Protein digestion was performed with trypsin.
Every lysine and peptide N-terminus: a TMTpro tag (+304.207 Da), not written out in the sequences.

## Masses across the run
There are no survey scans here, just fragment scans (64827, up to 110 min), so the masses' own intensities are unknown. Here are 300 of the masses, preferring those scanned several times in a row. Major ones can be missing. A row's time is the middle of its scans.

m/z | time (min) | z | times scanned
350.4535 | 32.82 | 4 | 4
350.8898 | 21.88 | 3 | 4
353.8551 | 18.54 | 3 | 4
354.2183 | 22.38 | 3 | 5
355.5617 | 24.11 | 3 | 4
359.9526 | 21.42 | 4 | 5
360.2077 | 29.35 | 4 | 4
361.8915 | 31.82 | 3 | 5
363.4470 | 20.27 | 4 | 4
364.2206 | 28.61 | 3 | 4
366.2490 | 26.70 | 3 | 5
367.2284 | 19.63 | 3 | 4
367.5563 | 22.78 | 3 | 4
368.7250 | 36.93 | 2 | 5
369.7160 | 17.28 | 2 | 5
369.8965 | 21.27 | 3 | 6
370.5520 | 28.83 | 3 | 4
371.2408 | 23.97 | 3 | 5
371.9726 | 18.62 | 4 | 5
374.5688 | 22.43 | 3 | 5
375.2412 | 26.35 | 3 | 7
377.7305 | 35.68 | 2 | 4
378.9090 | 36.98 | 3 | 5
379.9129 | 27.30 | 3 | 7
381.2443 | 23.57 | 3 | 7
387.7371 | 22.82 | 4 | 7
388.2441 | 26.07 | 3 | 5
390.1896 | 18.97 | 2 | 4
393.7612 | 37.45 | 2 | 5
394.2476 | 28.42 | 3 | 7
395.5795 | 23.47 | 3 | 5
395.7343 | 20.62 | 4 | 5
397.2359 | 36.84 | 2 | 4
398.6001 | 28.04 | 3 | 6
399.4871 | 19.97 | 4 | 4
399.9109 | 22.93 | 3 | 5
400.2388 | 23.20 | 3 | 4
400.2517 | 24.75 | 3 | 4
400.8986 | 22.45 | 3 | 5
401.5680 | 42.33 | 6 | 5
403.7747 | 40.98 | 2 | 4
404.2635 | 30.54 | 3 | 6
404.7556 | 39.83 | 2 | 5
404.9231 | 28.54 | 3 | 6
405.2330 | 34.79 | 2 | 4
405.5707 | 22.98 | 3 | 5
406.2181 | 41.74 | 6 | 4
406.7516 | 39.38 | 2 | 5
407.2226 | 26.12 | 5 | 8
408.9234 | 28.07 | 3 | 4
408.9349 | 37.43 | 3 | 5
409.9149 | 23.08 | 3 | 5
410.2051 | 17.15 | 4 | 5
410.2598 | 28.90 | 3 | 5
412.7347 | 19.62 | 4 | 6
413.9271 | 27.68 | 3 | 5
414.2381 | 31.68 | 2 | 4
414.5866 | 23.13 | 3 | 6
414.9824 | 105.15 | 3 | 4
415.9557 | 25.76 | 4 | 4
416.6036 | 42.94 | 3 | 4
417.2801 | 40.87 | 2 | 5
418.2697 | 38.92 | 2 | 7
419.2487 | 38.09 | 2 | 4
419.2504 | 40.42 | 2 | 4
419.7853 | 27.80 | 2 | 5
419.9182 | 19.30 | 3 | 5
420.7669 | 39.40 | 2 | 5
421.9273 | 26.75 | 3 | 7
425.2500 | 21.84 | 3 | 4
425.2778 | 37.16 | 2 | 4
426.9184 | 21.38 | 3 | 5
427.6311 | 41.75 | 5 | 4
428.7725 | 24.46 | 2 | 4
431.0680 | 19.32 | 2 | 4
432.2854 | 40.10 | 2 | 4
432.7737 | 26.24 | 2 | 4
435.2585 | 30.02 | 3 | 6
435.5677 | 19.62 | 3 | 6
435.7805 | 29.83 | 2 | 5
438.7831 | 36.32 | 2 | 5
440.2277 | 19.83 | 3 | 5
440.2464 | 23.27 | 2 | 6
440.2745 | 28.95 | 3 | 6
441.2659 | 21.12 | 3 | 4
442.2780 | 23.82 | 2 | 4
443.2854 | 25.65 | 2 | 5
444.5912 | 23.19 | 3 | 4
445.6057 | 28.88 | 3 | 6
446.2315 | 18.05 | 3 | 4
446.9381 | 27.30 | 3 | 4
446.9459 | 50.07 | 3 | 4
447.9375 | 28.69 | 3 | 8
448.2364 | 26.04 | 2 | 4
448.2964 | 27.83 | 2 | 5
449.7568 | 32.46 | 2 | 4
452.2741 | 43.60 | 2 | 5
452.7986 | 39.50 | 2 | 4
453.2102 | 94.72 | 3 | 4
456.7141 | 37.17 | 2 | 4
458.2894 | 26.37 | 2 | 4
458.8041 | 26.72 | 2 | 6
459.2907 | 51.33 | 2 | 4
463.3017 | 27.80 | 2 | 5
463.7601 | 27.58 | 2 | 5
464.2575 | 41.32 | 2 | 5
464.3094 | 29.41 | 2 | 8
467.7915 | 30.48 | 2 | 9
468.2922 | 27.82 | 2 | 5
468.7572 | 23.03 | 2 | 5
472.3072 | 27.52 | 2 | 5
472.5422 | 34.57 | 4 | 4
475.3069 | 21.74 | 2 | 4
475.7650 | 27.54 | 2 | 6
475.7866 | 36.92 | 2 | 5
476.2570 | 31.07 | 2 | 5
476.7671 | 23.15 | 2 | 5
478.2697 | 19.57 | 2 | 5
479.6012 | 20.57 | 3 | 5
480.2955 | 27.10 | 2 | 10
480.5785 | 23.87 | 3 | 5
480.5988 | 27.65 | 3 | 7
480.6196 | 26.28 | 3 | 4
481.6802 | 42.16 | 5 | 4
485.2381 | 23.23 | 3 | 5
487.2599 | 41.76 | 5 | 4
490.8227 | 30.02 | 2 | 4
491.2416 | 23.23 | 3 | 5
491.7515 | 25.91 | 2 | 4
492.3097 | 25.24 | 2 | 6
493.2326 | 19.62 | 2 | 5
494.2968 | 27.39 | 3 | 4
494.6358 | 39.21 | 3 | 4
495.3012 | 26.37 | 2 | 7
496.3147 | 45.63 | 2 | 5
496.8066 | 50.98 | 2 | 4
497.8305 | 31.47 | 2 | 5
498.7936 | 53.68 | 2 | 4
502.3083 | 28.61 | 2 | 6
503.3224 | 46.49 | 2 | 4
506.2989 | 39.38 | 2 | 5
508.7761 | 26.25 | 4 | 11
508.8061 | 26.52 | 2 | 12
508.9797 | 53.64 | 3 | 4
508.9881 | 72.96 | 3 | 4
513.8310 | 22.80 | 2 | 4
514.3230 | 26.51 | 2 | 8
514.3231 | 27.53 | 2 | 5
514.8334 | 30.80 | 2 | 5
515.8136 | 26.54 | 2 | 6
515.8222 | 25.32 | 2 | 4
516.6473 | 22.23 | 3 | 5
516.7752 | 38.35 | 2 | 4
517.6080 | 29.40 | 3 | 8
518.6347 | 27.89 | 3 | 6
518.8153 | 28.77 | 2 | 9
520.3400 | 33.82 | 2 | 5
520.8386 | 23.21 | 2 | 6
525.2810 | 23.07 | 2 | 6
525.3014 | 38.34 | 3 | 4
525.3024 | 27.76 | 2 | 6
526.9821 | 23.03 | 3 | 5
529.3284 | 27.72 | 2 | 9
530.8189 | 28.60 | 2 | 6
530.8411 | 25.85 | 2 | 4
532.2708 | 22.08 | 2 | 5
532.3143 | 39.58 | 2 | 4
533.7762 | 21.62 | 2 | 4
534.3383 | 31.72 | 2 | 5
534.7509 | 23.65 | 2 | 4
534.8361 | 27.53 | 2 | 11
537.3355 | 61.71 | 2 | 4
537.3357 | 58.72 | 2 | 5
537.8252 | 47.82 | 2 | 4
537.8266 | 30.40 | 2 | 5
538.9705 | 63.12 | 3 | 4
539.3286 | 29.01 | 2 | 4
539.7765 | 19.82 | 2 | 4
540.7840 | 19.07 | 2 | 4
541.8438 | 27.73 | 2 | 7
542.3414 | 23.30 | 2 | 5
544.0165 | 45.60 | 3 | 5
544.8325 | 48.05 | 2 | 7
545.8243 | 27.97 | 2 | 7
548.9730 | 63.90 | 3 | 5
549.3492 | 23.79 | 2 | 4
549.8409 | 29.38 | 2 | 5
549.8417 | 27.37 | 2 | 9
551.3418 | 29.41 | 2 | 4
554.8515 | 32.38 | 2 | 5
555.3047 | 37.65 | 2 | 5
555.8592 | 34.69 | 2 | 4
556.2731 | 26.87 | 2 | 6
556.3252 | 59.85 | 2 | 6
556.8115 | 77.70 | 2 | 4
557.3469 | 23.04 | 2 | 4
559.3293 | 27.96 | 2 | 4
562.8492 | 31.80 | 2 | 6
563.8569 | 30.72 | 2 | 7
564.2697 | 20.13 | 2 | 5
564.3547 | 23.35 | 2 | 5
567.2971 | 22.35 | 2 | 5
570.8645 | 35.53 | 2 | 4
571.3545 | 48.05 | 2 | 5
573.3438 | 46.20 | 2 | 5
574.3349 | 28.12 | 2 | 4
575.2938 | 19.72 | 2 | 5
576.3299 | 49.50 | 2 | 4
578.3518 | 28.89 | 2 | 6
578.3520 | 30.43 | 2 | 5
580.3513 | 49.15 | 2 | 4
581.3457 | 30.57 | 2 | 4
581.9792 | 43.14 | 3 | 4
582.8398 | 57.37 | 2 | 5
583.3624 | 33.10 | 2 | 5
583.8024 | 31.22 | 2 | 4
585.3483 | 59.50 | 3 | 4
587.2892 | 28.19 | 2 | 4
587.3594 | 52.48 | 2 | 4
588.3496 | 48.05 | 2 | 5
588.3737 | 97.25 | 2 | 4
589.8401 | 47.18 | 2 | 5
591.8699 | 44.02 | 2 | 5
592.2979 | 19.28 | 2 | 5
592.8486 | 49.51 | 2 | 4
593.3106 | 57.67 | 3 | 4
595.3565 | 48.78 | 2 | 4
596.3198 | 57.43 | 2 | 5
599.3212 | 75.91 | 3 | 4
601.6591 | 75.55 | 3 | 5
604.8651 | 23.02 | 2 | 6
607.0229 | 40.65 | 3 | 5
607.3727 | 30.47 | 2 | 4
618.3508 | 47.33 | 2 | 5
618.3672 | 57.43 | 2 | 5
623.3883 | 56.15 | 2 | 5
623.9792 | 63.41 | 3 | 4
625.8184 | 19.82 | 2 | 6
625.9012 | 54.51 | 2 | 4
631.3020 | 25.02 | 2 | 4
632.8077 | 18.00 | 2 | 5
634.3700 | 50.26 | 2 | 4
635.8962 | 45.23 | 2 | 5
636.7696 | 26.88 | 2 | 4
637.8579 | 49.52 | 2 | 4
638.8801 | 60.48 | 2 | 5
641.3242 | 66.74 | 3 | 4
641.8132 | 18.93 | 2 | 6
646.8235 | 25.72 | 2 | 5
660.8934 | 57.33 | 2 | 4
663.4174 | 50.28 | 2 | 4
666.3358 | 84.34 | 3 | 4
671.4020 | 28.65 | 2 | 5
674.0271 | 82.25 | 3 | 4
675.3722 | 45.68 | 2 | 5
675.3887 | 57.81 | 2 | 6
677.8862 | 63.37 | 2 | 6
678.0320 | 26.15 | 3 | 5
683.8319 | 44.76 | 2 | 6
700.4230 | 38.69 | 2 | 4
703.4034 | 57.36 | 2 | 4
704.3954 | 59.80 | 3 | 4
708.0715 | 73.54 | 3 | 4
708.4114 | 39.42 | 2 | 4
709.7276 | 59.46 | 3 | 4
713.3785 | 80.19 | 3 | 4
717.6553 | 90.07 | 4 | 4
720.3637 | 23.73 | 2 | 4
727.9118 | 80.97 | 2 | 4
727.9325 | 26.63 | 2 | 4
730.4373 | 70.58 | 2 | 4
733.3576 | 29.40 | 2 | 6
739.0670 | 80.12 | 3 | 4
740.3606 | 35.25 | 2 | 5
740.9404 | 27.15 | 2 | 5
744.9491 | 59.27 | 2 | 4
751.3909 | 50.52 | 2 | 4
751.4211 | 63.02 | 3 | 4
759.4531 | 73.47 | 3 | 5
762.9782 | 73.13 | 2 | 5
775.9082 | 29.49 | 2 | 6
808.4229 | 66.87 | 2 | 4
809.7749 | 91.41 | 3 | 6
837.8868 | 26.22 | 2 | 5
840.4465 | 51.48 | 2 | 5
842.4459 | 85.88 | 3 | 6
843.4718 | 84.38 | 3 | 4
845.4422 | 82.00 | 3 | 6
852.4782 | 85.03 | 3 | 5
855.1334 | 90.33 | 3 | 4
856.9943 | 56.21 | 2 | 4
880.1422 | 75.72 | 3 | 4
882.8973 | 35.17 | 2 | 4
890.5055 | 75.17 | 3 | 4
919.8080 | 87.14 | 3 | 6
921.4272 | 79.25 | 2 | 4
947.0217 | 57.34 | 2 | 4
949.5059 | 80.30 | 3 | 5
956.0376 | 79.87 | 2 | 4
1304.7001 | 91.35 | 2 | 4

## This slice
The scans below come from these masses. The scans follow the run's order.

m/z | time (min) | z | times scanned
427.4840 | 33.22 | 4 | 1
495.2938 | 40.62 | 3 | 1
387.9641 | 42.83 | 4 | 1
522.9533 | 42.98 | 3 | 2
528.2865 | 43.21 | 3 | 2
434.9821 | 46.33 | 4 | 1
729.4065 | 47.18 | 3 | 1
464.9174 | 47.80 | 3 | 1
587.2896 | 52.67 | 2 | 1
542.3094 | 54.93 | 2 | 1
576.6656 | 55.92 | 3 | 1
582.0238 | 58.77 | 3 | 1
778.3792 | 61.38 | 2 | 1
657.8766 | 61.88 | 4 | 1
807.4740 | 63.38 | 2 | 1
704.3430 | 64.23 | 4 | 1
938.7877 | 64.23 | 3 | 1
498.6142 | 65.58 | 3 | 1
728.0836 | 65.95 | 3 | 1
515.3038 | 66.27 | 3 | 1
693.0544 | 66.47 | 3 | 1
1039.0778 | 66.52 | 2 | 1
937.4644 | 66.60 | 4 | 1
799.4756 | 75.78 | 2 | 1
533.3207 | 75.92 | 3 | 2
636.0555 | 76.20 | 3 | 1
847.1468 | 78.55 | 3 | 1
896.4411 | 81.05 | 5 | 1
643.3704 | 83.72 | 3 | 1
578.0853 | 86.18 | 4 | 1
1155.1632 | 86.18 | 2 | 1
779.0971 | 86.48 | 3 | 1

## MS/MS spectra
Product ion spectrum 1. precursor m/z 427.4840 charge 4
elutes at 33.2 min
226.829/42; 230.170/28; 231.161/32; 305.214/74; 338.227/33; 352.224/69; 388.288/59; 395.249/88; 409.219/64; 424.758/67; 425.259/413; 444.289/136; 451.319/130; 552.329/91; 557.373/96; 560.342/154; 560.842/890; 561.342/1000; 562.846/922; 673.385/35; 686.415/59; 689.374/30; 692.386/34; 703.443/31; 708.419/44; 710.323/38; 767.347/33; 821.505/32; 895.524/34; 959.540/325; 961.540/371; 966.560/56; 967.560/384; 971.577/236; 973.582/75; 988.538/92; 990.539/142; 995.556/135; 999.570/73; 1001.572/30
Proposed peptides: no reliable match

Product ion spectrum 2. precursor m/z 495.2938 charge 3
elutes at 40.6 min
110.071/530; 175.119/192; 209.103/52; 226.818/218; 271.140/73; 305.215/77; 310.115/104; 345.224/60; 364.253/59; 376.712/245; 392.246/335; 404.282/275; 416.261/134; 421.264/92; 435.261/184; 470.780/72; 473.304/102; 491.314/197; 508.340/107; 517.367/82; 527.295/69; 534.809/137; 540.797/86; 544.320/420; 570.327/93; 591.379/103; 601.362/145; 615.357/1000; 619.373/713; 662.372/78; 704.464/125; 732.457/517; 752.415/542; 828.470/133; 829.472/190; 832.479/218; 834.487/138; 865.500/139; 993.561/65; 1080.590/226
Proposed peptides:
1. VSQLHAQAVAR (secure, 99%)
Assignments:
* 110.071 = imm H
* 175.119 = y1
* 209.103 = internal-HA
* 271.140 = internal-AQA
* 305.215 = intact tag
* 345.224 = y3
* 376.712 = y7++
* 404.282 = b1
* 416.261 = y4
* 435.261 = b5++
* 470.780 = b6++
* 473.304 = b2-H2O
* 491.314 = b2
* 527.295 = y5-NH3
* 534.809 = b7++
* 540.797 = y10++
* 544.320 = y5
* 570.327 = b8++
* 591.379 = a3
* 601.362 = b3-H2O
* 615.357 = y6
* 619.373 = b3
* 704.464 = a4
* 732.457 = b4
* 752.415 = y7
* 865.500 = y8
* 993.561 = y9
* 1080.590 = y10

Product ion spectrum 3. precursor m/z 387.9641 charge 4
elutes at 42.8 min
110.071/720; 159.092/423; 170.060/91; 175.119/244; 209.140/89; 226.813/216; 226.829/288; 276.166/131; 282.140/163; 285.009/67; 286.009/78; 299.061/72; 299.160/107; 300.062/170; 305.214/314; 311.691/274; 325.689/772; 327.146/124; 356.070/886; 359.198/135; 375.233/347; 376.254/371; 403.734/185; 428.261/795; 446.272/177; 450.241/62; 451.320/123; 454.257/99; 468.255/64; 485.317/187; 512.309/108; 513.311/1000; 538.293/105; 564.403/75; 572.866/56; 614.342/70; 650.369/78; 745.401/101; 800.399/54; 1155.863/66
Proposed peptides: no reliable match

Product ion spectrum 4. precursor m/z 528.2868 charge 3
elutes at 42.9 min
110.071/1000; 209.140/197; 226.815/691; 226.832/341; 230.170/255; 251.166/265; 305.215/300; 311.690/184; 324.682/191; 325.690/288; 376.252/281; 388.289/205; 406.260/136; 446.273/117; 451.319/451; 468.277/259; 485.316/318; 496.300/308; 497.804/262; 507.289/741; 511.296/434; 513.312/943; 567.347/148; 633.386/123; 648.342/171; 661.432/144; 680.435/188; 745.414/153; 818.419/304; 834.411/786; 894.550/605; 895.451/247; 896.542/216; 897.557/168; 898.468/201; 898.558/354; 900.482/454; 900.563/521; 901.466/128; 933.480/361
Proposed peptides:
1. AHHVGEW[Oxidation]ASLR (probable, 90%)
Assignments:
* 110.071 = imm H
* 305.215 = intact tag
* 325.690 = b3++
* 376.252 = b1
* 446.273 = y4
* 485.316 = a2
* 513.312 = b2
* 648.342 = y5
* 834.411 = y7
* 933.480 = y8

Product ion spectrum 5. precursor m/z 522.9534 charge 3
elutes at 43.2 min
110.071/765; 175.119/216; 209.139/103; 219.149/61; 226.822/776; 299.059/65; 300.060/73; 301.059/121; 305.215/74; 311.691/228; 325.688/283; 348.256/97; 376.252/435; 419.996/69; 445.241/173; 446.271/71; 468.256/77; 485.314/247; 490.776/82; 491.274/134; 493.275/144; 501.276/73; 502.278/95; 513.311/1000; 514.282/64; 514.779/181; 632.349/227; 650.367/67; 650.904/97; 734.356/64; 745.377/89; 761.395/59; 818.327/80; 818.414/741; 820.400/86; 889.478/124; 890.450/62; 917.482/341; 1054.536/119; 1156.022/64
Compared with scan 4, the neutral mass is about 16.00 Da lighter. The peaks in common include scan 4's b1, b2, b3++ and y4. Shifted by that mass: that scan's y5 to 632.349, y7 to 818.414, y8 to 917.482.
Proposed peptides:
1. AHHVGEWASLR (secure, 99%)
Assignments:
* 110.071 = imm H
* 175.119 = y1
* 305.215 = intact tag
* 325.688 = b3++
* 348.256 = a1
* 376.252 = b1
* 446.271 = y4
* 468.256 = b6++
* 485.314 = a2
* 513.311 = b2
* 632.349 = y5
* 650.367 = b3
* 761.395 = y6
* 818.414 = y7
* 917.482 = y8
* 1054.536 = y9

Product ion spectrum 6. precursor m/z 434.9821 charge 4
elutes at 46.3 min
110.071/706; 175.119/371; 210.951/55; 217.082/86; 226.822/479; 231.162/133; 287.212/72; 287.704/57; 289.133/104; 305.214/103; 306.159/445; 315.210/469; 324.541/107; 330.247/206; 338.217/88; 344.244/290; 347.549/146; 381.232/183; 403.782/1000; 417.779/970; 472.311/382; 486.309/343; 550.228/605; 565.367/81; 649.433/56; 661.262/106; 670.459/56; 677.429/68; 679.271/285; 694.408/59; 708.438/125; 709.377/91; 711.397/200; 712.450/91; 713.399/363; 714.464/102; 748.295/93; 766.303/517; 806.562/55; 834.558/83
Proposed peptides:
1. RIIFHSEDEMR (secure, 99%)
Assignments:
* 110.071 = imm H
* 175.119 = y1
* 217.082 = internal-SE
* 231.162 = b1++
* 287.704 = b2++
* 289.133 = y2-NH3
* 305.214 = intact tag
* 306.159 = y2
* 324.541 = b5+++
* 344.244 = b3++
* 417.779 = b4++
* 486.309 = b5++
* 550.228 = y4
* 661.262 = y5-H2O
* 670.459 = b3-NH3
* 679.271 = y5
* 748.295 = y6-H2O
* 766.303 = y6
* 806.562 = a4
* 834.558 = b4

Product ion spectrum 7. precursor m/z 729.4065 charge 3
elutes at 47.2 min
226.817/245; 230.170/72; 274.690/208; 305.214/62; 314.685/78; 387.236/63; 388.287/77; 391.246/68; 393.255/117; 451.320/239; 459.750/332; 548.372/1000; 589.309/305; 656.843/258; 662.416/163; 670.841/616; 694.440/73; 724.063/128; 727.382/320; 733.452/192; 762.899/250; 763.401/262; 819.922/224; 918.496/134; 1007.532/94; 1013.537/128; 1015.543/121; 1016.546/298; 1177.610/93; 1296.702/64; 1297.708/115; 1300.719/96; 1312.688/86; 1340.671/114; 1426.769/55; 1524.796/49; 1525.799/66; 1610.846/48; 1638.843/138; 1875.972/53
Proposed peptides:
1. SRPTGDTTGYLANPK (secure, 98%)
Assignments:
* 274.690 = y2++
* 305.214 = intact tag
* 451.320 = y1
* 459.750 = b6++
* 548.372 = y2
* 589.309 = b9++
* 662.416 = y3
* 670.841 = b10++
* 727.382 = b11++
* 733.452 = y4
* 762.899 = b12++
* 763.401 = b12++ isotope
* 819.922 = b13++
* 918.496 = b6
* 1177.610 = b9
* 1312.688 = a10
* 1340.671 = b10
* 1524.796 = b12
* 1525.799 = b12 isotope
* 1610.846 = a13
* 1638.843 = b13

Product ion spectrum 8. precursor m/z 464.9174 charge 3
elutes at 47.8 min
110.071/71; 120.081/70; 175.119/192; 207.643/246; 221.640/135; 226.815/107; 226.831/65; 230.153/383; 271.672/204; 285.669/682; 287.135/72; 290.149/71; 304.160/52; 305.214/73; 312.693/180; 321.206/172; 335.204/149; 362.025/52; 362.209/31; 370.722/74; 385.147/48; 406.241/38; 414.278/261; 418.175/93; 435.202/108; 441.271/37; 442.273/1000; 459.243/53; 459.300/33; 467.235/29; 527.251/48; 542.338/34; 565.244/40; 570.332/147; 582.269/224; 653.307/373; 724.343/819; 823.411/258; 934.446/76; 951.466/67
Proposed peptides:
1. HQVAAFMER (secure, 99%)
Assignments:
* 110.071 = imm H
* 120.081 = imm F
* 175.119 = y1
* 221.640 = b1++
* 285.669 = b2++
* 287.135 = y2-NH3
* 290.149 = internal-AAF
* 304.160 = y2
* 305.214 = intact tag
* 335.204 = b3++
* 362.209 = b4-NH3++
* 370.722 = b4++
* 406.241 = b5++
* 414.278 = a1
* 418.175 = y3-NH3
* 435.202 = y3
* 442.273 = b1
* 459.243 = p-NH3+++
* 467.235 = y8-H2O++
* 542.338 = a2
* 565.244 = y4-NH3
* 570.332 = b2
* 582.269 = y4
* 653.307 = y5
* 724.343 = y6
* 823.411 = y7
* 934.446 = y8-NH3
* 951.466 = y8

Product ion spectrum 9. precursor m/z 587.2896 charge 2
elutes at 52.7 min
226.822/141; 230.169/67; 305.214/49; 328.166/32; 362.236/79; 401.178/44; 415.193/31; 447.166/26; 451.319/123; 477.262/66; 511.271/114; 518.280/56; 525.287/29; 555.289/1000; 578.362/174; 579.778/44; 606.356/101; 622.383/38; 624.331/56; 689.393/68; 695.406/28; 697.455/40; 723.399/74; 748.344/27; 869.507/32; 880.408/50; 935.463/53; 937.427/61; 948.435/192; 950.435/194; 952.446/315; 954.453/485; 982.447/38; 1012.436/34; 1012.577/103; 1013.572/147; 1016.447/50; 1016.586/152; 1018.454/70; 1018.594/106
Proposed peptides:
1. GPFMM[Oxidation]DR (uncertain, 60%)
2. GPFM[Oxidation]MDR (outside chance, 25%)
Assignments, taking the likeliest candidate:
* 305.214 = intact tag
* 362.236 = b1
* 555.289 = p-CH4SO++
* 578.362 = a3
* 606.356 = b3
* 748.344 = y6-CH4SO
* 935.463 = b6-CH4SO

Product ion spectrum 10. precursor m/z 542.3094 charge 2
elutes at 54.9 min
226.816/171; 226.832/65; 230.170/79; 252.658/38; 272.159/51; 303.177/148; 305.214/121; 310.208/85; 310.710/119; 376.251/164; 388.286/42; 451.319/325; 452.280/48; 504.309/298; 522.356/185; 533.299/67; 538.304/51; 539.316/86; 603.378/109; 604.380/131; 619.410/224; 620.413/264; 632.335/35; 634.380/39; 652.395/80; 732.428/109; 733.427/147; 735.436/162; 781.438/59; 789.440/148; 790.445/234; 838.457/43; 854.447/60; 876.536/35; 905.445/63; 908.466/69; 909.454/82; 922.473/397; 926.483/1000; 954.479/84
Proposed peptides:
1. FSIEGAR (probable, 90%)
Assignments:
* 303.177 = y3
* 305.214 = intact tag
* 452.280 = b1
* 533.299 = p-H2O++
* 539.316 = b2
* 632.335 = y6
* 634.380 = b3-H2O
* 652.395 = b3
* 781.438 = b4
* 838.457 = b5

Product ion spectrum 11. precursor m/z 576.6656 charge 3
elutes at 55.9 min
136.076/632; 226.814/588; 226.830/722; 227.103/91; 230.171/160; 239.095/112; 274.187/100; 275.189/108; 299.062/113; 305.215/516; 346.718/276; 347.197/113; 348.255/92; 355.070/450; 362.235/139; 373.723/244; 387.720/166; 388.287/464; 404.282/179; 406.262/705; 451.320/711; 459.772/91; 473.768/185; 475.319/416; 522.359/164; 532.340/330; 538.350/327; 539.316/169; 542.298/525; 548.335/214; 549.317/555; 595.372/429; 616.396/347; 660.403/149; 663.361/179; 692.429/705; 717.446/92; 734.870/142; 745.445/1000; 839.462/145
Proposed peptides:
1. TPLEYQPGSK (secure, 99%)
Assignments:
* 136.076 = imm Y
* 305.215 = intact tag
* 346.718 = y4++
* 406.262 = b1
* 451.320 = y1
* 475.319 = a2
* 538.350 = y2
* 595.372 = y3
* 616.396 = b3
* 692.429 = y4
* 717.446 = a4
* 745.445 = b4

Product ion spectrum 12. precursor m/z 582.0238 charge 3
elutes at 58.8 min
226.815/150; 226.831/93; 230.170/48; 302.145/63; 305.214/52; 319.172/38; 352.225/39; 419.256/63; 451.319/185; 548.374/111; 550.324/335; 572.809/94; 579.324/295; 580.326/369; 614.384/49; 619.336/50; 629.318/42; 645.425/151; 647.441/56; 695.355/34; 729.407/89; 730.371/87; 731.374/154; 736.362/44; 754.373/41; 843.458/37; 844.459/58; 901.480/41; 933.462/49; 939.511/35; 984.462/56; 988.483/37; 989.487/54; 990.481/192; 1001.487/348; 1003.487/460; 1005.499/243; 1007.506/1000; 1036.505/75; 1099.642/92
Proposed peptides:
1. RIELPADPPK (outside chance, 35%)
Assignments:
* 305.214 = intact tag
* 352.225 = b3++
* 451.319 = y1
* 548.374 = y2
* 550.324 = b7++
* 645.425 = y3
* 1099.642 = b7
Likely co-fragmented peptide: YDFIGSR, charge 2, m/z 581.31; its peaks: y3 319.172, y5 579.324, b3 730.371, b4 843.458

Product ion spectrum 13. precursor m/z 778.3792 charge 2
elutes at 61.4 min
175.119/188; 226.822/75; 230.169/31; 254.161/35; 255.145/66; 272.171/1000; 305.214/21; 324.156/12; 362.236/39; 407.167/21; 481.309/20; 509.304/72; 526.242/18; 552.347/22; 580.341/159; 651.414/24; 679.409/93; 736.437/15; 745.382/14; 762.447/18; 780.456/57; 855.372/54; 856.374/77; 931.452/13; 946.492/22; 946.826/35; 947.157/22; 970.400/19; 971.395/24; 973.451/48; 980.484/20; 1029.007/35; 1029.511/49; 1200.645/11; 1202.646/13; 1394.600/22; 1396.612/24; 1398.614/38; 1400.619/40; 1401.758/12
Proposed peptides:
1. YDYGQYTWR (probable, 90%)
Assignments:
* 175.119 = y1
* 305.214 = intact tag
* 931.452 = b5
* 973.451 = y7

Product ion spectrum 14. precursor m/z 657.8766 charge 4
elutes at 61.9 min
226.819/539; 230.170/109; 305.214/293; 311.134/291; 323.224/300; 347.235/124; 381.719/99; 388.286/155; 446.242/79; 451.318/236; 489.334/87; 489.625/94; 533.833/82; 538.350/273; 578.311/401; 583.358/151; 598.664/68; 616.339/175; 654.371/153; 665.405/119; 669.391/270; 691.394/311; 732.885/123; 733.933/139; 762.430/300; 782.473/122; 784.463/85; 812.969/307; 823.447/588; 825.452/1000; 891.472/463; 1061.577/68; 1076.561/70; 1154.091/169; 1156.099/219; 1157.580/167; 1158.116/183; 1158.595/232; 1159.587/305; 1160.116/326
Proposed peptides:
1. SGEIAEIGTHKDLMSK (secure, 99%)
Assignments:
* 305.214 = intact tag
* 451.318 = y1
* 489.625 = y7+++
* 538.350 = y2
* 578.311 = b3
* 616.339 = b12+++
* 665.405 = y6++
* 669.391 = y3
* 691.394 = b4
* 733.933 = y7++
* 762.430 = b5
* 782.473 = y4
* 784.463 = y8++
* 812.969 = y9++
* 891.472 = b6
* 1061.577 = b8

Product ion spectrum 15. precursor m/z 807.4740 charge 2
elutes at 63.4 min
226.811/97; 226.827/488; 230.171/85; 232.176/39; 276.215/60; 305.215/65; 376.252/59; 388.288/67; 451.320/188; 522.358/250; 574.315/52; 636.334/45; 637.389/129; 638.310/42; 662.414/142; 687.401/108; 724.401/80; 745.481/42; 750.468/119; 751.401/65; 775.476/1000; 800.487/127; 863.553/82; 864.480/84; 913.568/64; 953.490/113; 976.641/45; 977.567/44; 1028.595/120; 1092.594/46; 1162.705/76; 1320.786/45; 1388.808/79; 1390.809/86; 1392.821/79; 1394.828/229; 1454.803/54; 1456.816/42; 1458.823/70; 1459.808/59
Proposed peptides:
1. M[Oxidation]GEIIIDAK (secure, 98%)
Assignments:
* 305.215 = intact tag
* 451.320 = y1
* 522.358 = y2
* 574.315 = b3-CH4SO
* 637.389 = y3
* 638.310 = b3
* 687.401 = b4-CH4SO
* 750.468 = y4
* 751.401 = b4
* 775.476 = p-CH4SO++
* 800.487 = b5-CH4SO
* 863.553 = y5
* 864.480 = b5
* 913.568 = b6-CH4SO
* 976.641 = y6
* 977.567 = b6
* 1028.595 = b7-CH4SO
* 1092.594 = b7
* 1162.705 = y8

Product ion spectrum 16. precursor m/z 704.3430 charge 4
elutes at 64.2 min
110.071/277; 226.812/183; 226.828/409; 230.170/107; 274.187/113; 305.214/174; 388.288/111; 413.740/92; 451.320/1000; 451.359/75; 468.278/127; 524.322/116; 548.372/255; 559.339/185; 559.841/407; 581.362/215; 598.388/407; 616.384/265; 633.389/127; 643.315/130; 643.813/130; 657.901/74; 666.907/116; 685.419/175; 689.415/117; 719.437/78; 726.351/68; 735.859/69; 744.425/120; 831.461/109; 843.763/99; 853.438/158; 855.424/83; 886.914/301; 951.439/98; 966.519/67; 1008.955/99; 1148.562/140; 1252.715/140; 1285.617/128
Proposed peptides:
1. YLYSMGEHPSTSDQDNSFK (secure, 99%)
Assignments:
* 110.071 = imm H
* 305.214 = intact tag
* 451.320 = y1
* 468.278 = b1
* 581.362 = b2
* 598.388 = y2
* 643.315 = b8++
* 643.813 = b8++ isotope
* 685.419 = y3
* 726.351 = b10-H2O++
* 744.425 = b3
* 831.461 = b4
* 886.914 = b13++
* 1148.562 = b7
* 1285.617 = b8

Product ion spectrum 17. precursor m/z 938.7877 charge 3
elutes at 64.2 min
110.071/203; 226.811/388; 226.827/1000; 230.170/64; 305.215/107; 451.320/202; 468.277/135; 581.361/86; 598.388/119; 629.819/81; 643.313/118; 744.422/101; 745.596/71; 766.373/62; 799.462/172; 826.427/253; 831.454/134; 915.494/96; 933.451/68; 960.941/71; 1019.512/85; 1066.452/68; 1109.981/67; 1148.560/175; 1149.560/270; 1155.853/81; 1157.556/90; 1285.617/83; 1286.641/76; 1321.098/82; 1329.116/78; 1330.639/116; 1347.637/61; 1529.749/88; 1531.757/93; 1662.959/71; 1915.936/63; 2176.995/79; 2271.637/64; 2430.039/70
Same neutral mass as scan 16, in a different charge state and at about the same time. The peaks in common include that scan's b2, b3, b4, b7, b8, b8++, y1 and y2.
Proposed peptides:
1. YLYSMGEHPSTSDQDNSFK (secure, 99%)
Assignments:
* 110.071 = imm H
* 305.215 = intact tag
* 451.320 = y1
* 468.277 = b1
* 581.361 = b2
* 598.388 = y2
* 643.313 = b8++
* 744.422 = b3
* 799.462 = y4
* 831.454 = b4
* 1019.512 = b6
* 1148.560 = b7
* 1285.617 = b8
* 1529.749 = y11

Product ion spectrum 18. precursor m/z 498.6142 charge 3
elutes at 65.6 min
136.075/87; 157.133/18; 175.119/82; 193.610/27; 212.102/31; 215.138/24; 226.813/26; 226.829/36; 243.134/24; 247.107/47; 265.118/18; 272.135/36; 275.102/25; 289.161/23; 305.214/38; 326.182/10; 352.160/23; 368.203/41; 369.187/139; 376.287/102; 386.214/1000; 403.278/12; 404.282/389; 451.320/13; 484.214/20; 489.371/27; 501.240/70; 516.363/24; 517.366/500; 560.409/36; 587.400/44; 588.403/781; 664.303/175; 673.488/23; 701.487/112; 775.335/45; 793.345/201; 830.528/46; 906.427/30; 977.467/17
Proposed peptides:
1. VIAIEYDPNR (secure, 99%)
Assignments:
* 136.075 = imm Y
* 175.119 = y1
* 193.610 = y3++
* 212.102 = internal-PN
* 215.138 = internal-IE-CO
* 243.134 = internal-IE
* 272.135 = y2-NH3
* 289.161 = y2
* 305.214 = intact tag
* 368.203 = y3-H2O
* 369.187 = y3-NH3
* 376.287 = a1
* 386.214 = y3
* 404.282 = b1
* 484.214 = y4-NH3
* 489.371 = a2
* 501.240 = y4
* 517.366 = b2
* 560.409 = a3
* 588.403 = b3
* 664.303 = y5
* 673.488 = a4
* 701.487 = b4
* 775.335 = y6-H2O
* 793.345 = y6
* 830.528 = b5
* 906.427 = y7
* 977.467 = y8

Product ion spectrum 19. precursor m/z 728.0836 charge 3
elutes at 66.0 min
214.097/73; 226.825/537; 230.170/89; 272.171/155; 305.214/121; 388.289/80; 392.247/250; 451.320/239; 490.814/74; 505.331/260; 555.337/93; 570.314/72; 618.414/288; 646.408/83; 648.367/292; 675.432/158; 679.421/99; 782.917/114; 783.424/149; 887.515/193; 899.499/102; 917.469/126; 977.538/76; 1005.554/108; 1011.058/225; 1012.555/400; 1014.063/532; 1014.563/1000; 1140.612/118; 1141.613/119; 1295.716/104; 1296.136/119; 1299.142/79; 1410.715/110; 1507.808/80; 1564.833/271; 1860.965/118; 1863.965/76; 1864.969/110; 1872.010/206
Proposed peptides:
1. SLIGPDGEQ[Deamidated]YKLPR (secure, 98%)
Assignments:
* 272.171 = y2
* 305.214 = intact tag
* 392.247 = b1
* 490.814 = y5++
* 505.331 = b2
* 555.337 = y6++
* 618.414 = b3
* 648.367 = y8++
* 675.432 = b4
* 782.917 = y11++
* 783.424 = y11++ isotope
* 887.515 = b6
* 899.499 = b11++
* 1295.716 = y8
* 1507.808 = y10
* 1564.833 = y11

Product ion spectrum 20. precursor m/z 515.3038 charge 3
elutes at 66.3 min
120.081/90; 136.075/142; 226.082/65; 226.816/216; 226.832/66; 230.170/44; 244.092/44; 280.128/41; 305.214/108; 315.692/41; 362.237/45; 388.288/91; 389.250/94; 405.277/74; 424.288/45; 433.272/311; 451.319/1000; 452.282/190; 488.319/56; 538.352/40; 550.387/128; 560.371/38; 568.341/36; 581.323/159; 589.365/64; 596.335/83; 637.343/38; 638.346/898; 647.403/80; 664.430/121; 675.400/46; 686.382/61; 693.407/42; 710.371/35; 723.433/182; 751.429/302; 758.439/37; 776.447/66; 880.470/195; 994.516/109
Proposed peptides:
1. FEGIENVK (secure, 99%)
Assignments:
* 120.081 = imm F
* 226.082 = internal-EN-H2O
* 244.092 = internal-EN
* 305.214 = intact tag
* 424.288 = a1
* 451.319 = y1
* 452.282 = b1
* 550.387 = y2
* 581.323 = b2
* 638.346 = b3
* 647.403 = y3-NH3
* 664.430 = y3
* 723.433 = a4
* 751.429 = b4
* 776.447 = y4-NH3
* 880.470 = b5
* 994.516 = b6

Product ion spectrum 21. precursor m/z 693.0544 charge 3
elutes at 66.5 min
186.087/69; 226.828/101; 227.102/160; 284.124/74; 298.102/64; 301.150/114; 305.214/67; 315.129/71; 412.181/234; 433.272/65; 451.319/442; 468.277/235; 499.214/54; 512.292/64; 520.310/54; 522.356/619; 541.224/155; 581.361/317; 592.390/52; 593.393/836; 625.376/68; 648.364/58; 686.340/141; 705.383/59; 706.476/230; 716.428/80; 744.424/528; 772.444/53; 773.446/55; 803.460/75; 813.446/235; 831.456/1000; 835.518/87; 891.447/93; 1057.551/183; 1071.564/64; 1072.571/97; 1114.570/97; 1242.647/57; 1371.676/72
Proposed peptides:
1. YLYSPEGQEIAAK (secure, 99%)
Assignments:
* 186.087 = internal-GQ
* 227.102 = internal-PE
* 284.124 = internal-PEG
* 305.214 = intact tag
* 315.129 = internal-EGQ
* 412.181 = internal-PEGQ
* 451.319 = y1
* 468.277 = b1
* 522.356 = y2
* 541.224 = internal-PEGQE
* 581.361 = b2
* 593.393 = y3
* 706.476 = y4
* 716.428 = a3
* 744.424 = b3
* 803.460 = a4
* 813.446 = b4-H2O
* 831.456 = b4
* 835.518 = y5
* 1057.551 = b6
* 1114.570 = b7
* 1371.676 = b9
Likely co-fragmented peptide: GASQGEGLGNQFLSHIR, charge 3, m/z 692.37; its peaks: b2 433.272, y4 512.292, y5 625.376, b4 648.364, b5 705.383, y6 772.444, b7 891.447, y9 1071.564

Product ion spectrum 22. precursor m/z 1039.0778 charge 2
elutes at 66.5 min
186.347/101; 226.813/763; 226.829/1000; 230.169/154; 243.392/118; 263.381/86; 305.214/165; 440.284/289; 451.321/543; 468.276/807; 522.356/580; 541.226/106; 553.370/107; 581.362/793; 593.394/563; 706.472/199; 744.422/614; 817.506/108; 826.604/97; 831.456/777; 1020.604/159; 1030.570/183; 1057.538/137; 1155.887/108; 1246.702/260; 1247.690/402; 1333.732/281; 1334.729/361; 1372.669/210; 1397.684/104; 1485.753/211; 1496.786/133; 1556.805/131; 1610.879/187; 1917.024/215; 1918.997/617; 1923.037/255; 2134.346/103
Same neutral mass as scan 21, in a different charge state and at about the same time. The peaks in common include that scan's b2, b3, b4, b6, y1, y2, y3 and y4.
Proposed peptides:
1. YLYSPEGQEIAAK (secure, 99%)
Assignments:
* 305.214 = intact tag
* 440.284 = a1
* 451.321 = y1
* 468.276 = b1
* 522.356 = y2
* 541.226 = internal-PEGQE
* 553.370 = a2
* 581.362 = b2
* 593.394 = y3
* 706.472 = y4
* 744.422 = b3
* 817.506 = y5-H2O
* 831.456 = b4
* 1020.604 = y7
* 1030.570 = p-NH3++
* 1057.538 = b6
* 1246.702 = y9
* 1333.732 = y10
* 1334.729 = y10 isotope
* 1496.786 = y11

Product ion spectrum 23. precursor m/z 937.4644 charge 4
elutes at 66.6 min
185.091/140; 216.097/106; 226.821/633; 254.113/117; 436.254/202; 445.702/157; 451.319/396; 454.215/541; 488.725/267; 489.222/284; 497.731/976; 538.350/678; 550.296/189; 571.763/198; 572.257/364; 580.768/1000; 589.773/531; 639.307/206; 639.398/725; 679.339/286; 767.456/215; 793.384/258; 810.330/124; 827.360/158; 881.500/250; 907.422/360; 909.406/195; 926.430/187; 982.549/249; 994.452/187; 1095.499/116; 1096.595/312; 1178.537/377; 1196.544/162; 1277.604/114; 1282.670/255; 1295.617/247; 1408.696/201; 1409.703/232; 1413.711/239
Proposed peptides:
1. MNENNSTTVLPSSQNANQVMWNTNQTSK (secure, 99%)
Assignments:
* 185.091 = internal-PS
* 216.097 = internal-SQ
* 436.254 = b1
* 451.319 = y1
* 538.350 = y2
* 550.296 = b2
* 639.398 = y3
* 679.339 = b3
* 767.456 = y4
* 793.384 = b4
* 881.500 = y5
* 907.422 = b5
* 982.549 = y6
* 994.452 = b6
* 1095.499 = b7
* 1096.595 = y7
* 1178.537 = b8-H2O
* 1196.544 = b8
* 1277.604 = b9-H2O
* 1282.670 = y8
* 1295.617 = b9
* 1408.696 = b10
* 1409.703 = b10 isotope
* 1413.711 = y9

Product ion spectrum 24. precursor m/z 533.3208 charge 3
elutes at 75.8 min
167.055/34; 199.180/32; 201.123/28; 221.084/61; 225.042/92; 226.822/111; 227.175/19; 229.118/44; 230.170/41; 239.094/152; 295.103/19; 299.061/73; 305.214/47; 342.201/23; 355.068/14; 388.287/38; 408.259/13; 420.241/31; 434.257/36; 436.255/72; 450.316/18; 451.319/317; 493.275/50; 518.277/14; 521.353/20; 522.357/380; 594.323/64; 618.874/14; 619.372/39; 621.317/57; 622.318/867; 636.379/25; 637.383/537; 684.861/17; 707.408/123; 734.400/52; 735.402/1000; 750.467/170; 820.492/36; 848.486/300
Against scan 15, the neutral mass is about 15.99 Da lighter. Shared peaks include scan 15's y1, y2, y3 and y4. Moved by the same mass: scan 15's b3 to 622.318, b4 to 735.402, b5 to 848.486.
Proposed peptides:
1. MGEIIIDAK (secure, 99%)
Assignments:
* 199.180 = internal-II-CO
* 201.123 = internal-ID-CO
* 227.175 = internal-II
* 229.118 = internal-ID
* 305.214 = intact tag
* 342.201 = internal-IID
* 408.259 = a1
* 436.255 = b1
* 451.319 = y1
* 493.275 = b2
* 522.357 = y2
* 594.323 = a3
* 619.372 = y3-H2O
* 622.318 = b3
* 637.383 = y3
* 707.408 = a4
* 735.402 = b4
* 750.467 = y4
* 820.492 = a5
* 848.486 = b5

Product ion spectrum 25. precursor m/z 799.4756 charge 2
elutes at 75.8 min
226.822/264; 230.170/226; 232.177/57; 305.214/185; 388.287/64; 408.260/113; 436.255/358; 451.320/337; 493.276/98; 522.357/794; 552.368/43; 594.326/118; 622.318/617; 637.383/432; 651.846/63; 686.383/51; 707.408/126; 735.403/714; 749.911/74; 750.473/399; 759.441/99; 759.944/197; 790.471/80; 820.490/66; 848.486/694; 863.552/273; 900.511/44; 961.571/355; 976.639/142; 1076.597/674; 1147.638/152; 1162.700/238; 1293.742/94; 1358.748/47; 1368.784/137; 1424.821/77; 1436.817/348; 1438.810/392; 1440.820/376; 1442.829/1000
The same neutral mass as scan 24, in a different charge state and at about the same time. Shared peaks include that scan's b2, b3, b4, b5, y1, y2, y3 and y4.
Proposed peptides:
1. MGEIIIDAK (secure, 99%)
Assignments:
* 305.214 = intact tag
* 408.260 = a1
* 436.255 = b1
* 451.320 = y1
* 493.276 = b2
* 522.357 = y2
* 594.326 = a3
* 622.318 = b3
* 637.383 = y3
* 707.408 = a4
* 735.403 = b4
* 750.473 = y4
* 790.471 = p-H2O++
* 820.490 = a5
* 848.486 = b5
* 863.552 = y5
* 961.571 = b6
* 976.639 = y6
* 1076.597 = b7
* 1147.638 = b8
* 1162.700 = y8

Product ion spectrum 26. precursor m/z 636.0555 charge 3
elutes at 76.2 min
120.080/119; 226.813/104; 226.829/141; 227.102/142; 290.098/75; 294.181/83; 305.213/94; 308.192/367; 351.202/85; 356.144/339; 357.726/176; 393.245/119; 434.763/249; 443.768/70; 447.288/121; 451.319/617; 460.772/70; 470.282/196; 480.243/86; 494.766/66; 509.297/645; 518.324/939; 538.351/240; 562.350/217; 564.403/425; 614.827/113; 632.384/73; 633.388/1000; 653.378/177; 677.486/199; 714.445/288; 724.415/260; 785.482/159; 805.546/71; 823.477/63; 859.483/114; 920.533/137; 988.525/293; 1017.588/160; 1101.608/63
Proposed peptides:
1. GTVAPEELQLIK (secure, 99%)
Assignments:
* 305.213 = intact tag
* 356.144 = internal-PEE
* 451.319 = y1
* 562.350 = b3
* 564.403 = y2
* 633.388 = b4
* 677.486 = y3
* 805.546 = y4
* 859.483 = b6
* 988.525 = b7
* 1101.608 = b8

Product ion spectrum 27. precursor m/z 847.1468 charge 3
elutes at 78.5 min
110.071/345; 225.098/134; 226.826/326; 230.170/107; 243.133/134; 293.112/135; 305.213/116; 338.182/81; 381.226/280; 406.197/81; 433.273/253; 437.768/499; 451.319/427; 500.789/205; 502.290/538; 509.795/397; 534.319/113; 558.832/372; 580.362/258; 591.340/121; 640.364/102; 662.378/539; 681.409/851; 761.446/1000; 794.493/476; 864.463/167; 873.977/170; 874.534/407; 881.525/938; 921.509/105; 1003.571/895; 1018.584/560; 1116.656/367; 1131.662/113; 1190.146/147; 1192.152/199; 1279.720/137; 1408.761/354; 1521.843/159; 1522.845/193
Proposed peptides:
1. QTGAVIEIYEIHSITEK (secure, 99%)
Assignments:
* 110.071 = imm H
* 225.098 = internal-HS
* 243.133 = internal-IE
* 293.112 = internal-YE
* 305.213 = intact tag
* 338.182 = internal-IHS
* 406.197 = internal-EIY
* 433.273 = b1
* 451.319 = y1
* 500.789 = y6-H2O++
* 509.795 = y6++
* 534.319 = b2
* 580.362 = y2
* 591.340 = b3
* 662.378 = b4
* 681.409 = y3
* 761.446 = b5
* 794.493 = y4
* 864.463 = b13-H2O++
* 874.534 = b6
* 881.525 = y5
* 921.509 = b14-NH3++
* 1003.571 = b7
* 1018.584 = y6
* 1116.656 = b8
* 1131.662 = y7
* 1279.720 = b9
* 1408.761 = b10
* 1521.843 = b11
* 1522.845 = b11 isotope

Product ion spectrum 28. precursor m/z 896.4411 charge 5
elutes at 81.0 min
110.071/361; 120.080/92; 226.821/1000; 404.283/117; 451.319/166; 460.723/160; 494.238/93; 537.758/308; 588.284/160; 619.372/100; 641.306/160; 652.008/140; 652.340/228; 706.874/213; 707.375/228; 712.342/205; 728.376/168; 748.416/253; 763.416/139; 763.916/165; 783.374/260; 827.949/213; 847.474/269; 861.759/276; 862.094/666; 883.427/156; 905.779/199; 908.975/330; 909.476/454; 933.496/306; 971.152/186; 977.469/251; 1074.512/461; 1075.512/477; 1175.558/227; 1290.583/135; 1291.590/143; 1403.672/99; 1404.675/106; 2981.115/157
Proposed peptides:
1. VASGEAGGITQHIGAYHVETENGMITFLDTPGHAAFTSMR (probable, 90%)
Assignments:
* 110.071 = imm H
* 120.080 = imm F
* 404.283 = b1
* 460.723 = y8++
* 494.238 = y4
* 537.758 = y10++
* 588.284 = y11++
* 619.372 = b4
* 641.306 = y5
* 652.008 = b17+++
* 652.340 = b17+++ isotope
* 706.874 = b12++
* 707.375 = b12++ isotope
* 712.342 = y6
* 748.416 = b5
* 763.416 = b13++
* 763.916 = b13++ isotope
* 783.374 = y7
* 861.759 = b23+++
* 862.094 = b23+++ isotope
* 908.975 = b16++
* 909.476 = b16++ isotope
* 933.496 = b8
* 977.469 = y9
* 1074.512 = y10
* 1075.512 = y10 isotope
* 1175.558 = y11
* 1290.583 = y12
* 1291.590 = y12 isotope
* 1403.672 = y13
* 1404.675 = y13 isotope

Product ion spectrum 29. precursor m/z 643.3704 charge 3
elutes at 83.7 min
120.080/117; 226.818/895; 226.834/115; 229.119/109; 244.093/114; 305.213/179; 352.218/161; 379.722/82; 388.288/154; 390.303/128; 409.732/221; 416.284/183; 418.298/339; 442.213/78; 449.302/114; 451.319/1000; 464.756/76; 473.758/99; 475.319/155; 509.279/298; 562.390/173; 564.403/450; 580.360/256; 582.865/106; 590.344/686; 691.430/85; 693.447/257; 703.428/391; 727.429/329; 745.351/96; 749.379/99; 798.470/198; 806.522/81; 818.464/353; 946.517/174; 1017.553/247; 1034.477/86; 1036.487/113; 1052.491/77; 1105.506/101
Proposed peptides:
1. GLDLDQALAFEK (secure, 98%)
Assignments:
* 120.080 = imm F
* 229.119 = internal-LD
* 244.093 = internal-DQ
* 305.213 = intact tag
* 451.319 = y1
* 475.319 = b2
* 580.360 = y2
* 590.344 = b3
* 703.428 = b4
* 727.429 = y3
* 798.470 = y4
* 818.464 = b5
* 946.517 = b6
* 1017.553 = b7

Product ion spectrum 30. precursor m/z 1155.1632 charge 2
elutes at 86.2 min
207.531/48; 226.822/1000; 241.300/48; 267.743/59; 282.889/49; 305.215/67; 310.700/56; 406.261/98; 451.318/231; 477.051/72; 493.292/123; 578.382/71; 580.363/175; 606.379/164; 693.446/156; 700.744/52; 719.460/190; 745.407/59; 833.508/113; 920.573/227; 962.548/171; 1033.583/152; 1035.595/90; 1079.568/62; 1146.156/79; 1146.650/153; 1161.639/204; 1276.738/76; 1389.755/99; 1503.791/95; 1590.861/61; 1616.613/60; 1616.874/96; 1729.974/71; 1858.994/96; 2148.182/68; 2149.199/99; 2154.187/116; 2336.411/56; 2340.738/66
Proposed peptides:
1. TSILNEAQLDNLLEK (secure, 99%)
Assignments:
* 305.215 = intact tag
* 406.261 = b1
* 451.318 = y1
* 493.292 = b2
* 578.382 = a3
* 580.363 = y2
* 606.379 = b3
* 693.446 = y3
* 719.460 = b4
* 833.508 = b5
* 920.573 = y5
* 962.548 = b6
* 1033.583 = b7
* 1035.595 = y6
* 1146.156 = p-H2O++
* 1146.650 = p-NH3++
* 1161.639 = b8
* 1276.738 = y8
* 1389.755 = b10
* 1503.791 = b11
* 1590.861 = y11
* 1616.874 = b12
* 1729.974 = b13
* 1858.994 = b14

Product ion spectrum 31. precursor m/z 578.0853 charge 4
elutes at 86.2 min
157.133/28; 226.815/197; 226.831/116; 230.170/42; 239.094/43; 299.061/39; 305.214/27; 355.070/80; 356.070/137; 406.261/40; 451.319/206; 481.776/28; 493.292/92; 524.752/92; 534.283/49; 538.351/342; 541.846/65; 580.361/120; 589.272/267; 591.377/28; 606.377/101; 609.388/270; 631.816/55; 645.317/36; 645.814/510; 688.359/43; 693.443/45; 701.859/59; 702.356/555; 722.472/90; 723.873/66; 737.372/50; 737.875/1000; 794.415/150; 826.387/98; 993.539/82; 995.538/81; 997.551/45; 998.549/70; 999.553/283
Same neutral mass as scan 30, in a different charge state and at about the same time. The peaks in common include scan 30's b1, b2, b3, y1, y2 and y3.
Proposed peptides:
1. TSILNEAQLDNLLEK (probable, 90%)
Assignments:
* 305.214 = intact tag
* 406.261 = b1
* 451.319 = y1
* 493.292 = b2
* 580.361 = y2
* 606.377 = b3
* 693.443 = y3

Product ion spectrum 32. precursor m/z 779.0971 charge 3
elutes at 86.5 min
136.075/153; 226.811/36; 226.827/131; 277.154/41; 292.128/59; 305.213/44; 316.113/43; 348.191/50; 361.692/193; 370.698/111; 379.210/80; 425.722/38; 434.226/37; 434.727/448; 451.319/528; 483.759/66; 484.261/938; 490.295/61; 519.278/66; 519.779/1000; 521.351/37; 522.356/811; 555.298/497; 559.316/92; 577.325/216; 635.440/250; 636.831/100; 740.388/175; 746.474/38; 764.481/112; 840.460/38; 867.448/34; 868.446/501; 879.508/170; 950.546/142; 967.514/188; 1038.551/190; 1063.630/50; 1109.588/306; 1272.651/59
Proposed peptides:
1. NASYQVAAYLADEIAK (secure, 99%)
Assignments:
* 136.075 = imm Y
* 277.154 = internal-YL
* 292.128 = internal-YQ
* 305.213 = intact tag
* 316.113 = internal-ADE
* 348.191 = internal-AYL
* 451.319 = y1
* 490.295 = b2
* 522.356 = y2
* 559.316 = b3-H2O
* 577.325 = b3
* 635.440 = y3
* 740.388 = b4
* 746.474 = y4-H2O
* 764.481 = y4
* 868.446 = b5
* 879.508 = y5
* 950.546 = y6
* 967.514 = b6
* 1038.551 = b7
* 1063.630 = y7
* 1109.588 = b8
* 1272.651 = b9

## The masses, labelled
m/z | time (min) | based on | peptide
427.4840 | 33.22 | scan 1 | not assigned
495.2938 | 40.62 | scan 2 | VSQLHAQAVAR
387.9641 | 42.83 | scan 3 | not assigned
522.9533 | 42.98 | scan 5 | AHHVGEWASLR
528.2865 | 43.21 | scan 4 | AHHVGEW[Oxidation]ASLR
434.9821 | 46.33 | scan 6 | RIIFHSEDEMR
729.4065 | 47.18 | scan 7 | SRPTGDTTGYLANPK
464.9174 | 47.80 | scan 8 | HQVAAFMER
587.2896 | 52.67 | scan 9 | GPFMM[Oxidation]DR (site uncertain)
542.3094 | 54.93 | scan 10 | FSIEGAR
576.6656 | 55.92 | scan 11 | TPLEYQPGSK
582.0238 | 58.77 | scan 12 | RIELPADPPK (only a guess)
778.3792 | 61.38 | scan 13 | YDYGQYTWR
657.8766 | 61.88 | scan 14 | SGEIAEIGTHKDLMSK
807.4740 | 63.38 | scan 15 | M[Oxidation]GEIIIDAK
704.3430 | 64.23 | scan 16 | YLYSMGEHPSTSDQDNSFK
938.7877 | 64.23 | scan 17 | YLYSMGEHPSTSDQDNSFK
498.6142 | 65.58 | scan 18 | VIAIEYDPNR
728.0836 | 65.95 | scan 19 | SLIGPDGEQ[Deamidated]YKLPR
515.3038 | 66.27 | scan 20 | FEGIENVK
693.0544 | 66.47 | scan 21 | YLYSPEGQEIAAK
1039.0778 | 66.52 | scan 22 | YLYSPEGQEIAAK
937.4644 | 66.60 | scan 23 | MNENNSTTVLPSSQNANQVMWNTNQTSK
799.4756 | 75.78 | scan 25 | MGEIIIDAK
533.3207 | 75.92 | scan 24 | MGEIIIDAK
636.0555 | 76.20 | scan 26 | GTVAPEELQLIK
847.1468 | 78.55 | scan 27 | QTGAVIEIYEIHSITEK
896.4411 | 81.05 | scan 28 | VASGEAGGITQHIGAYHVETENGMITFLDTPGHAAFTSMR
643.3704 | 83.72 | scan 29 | GLDLDQALAFEK
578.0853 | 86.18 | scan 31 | TSILNEAQLDNLLEK
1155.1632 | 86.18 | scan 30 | TSILNEAQLDNLLEK
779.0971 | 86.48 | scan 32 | NASYQVAAYLADEIAK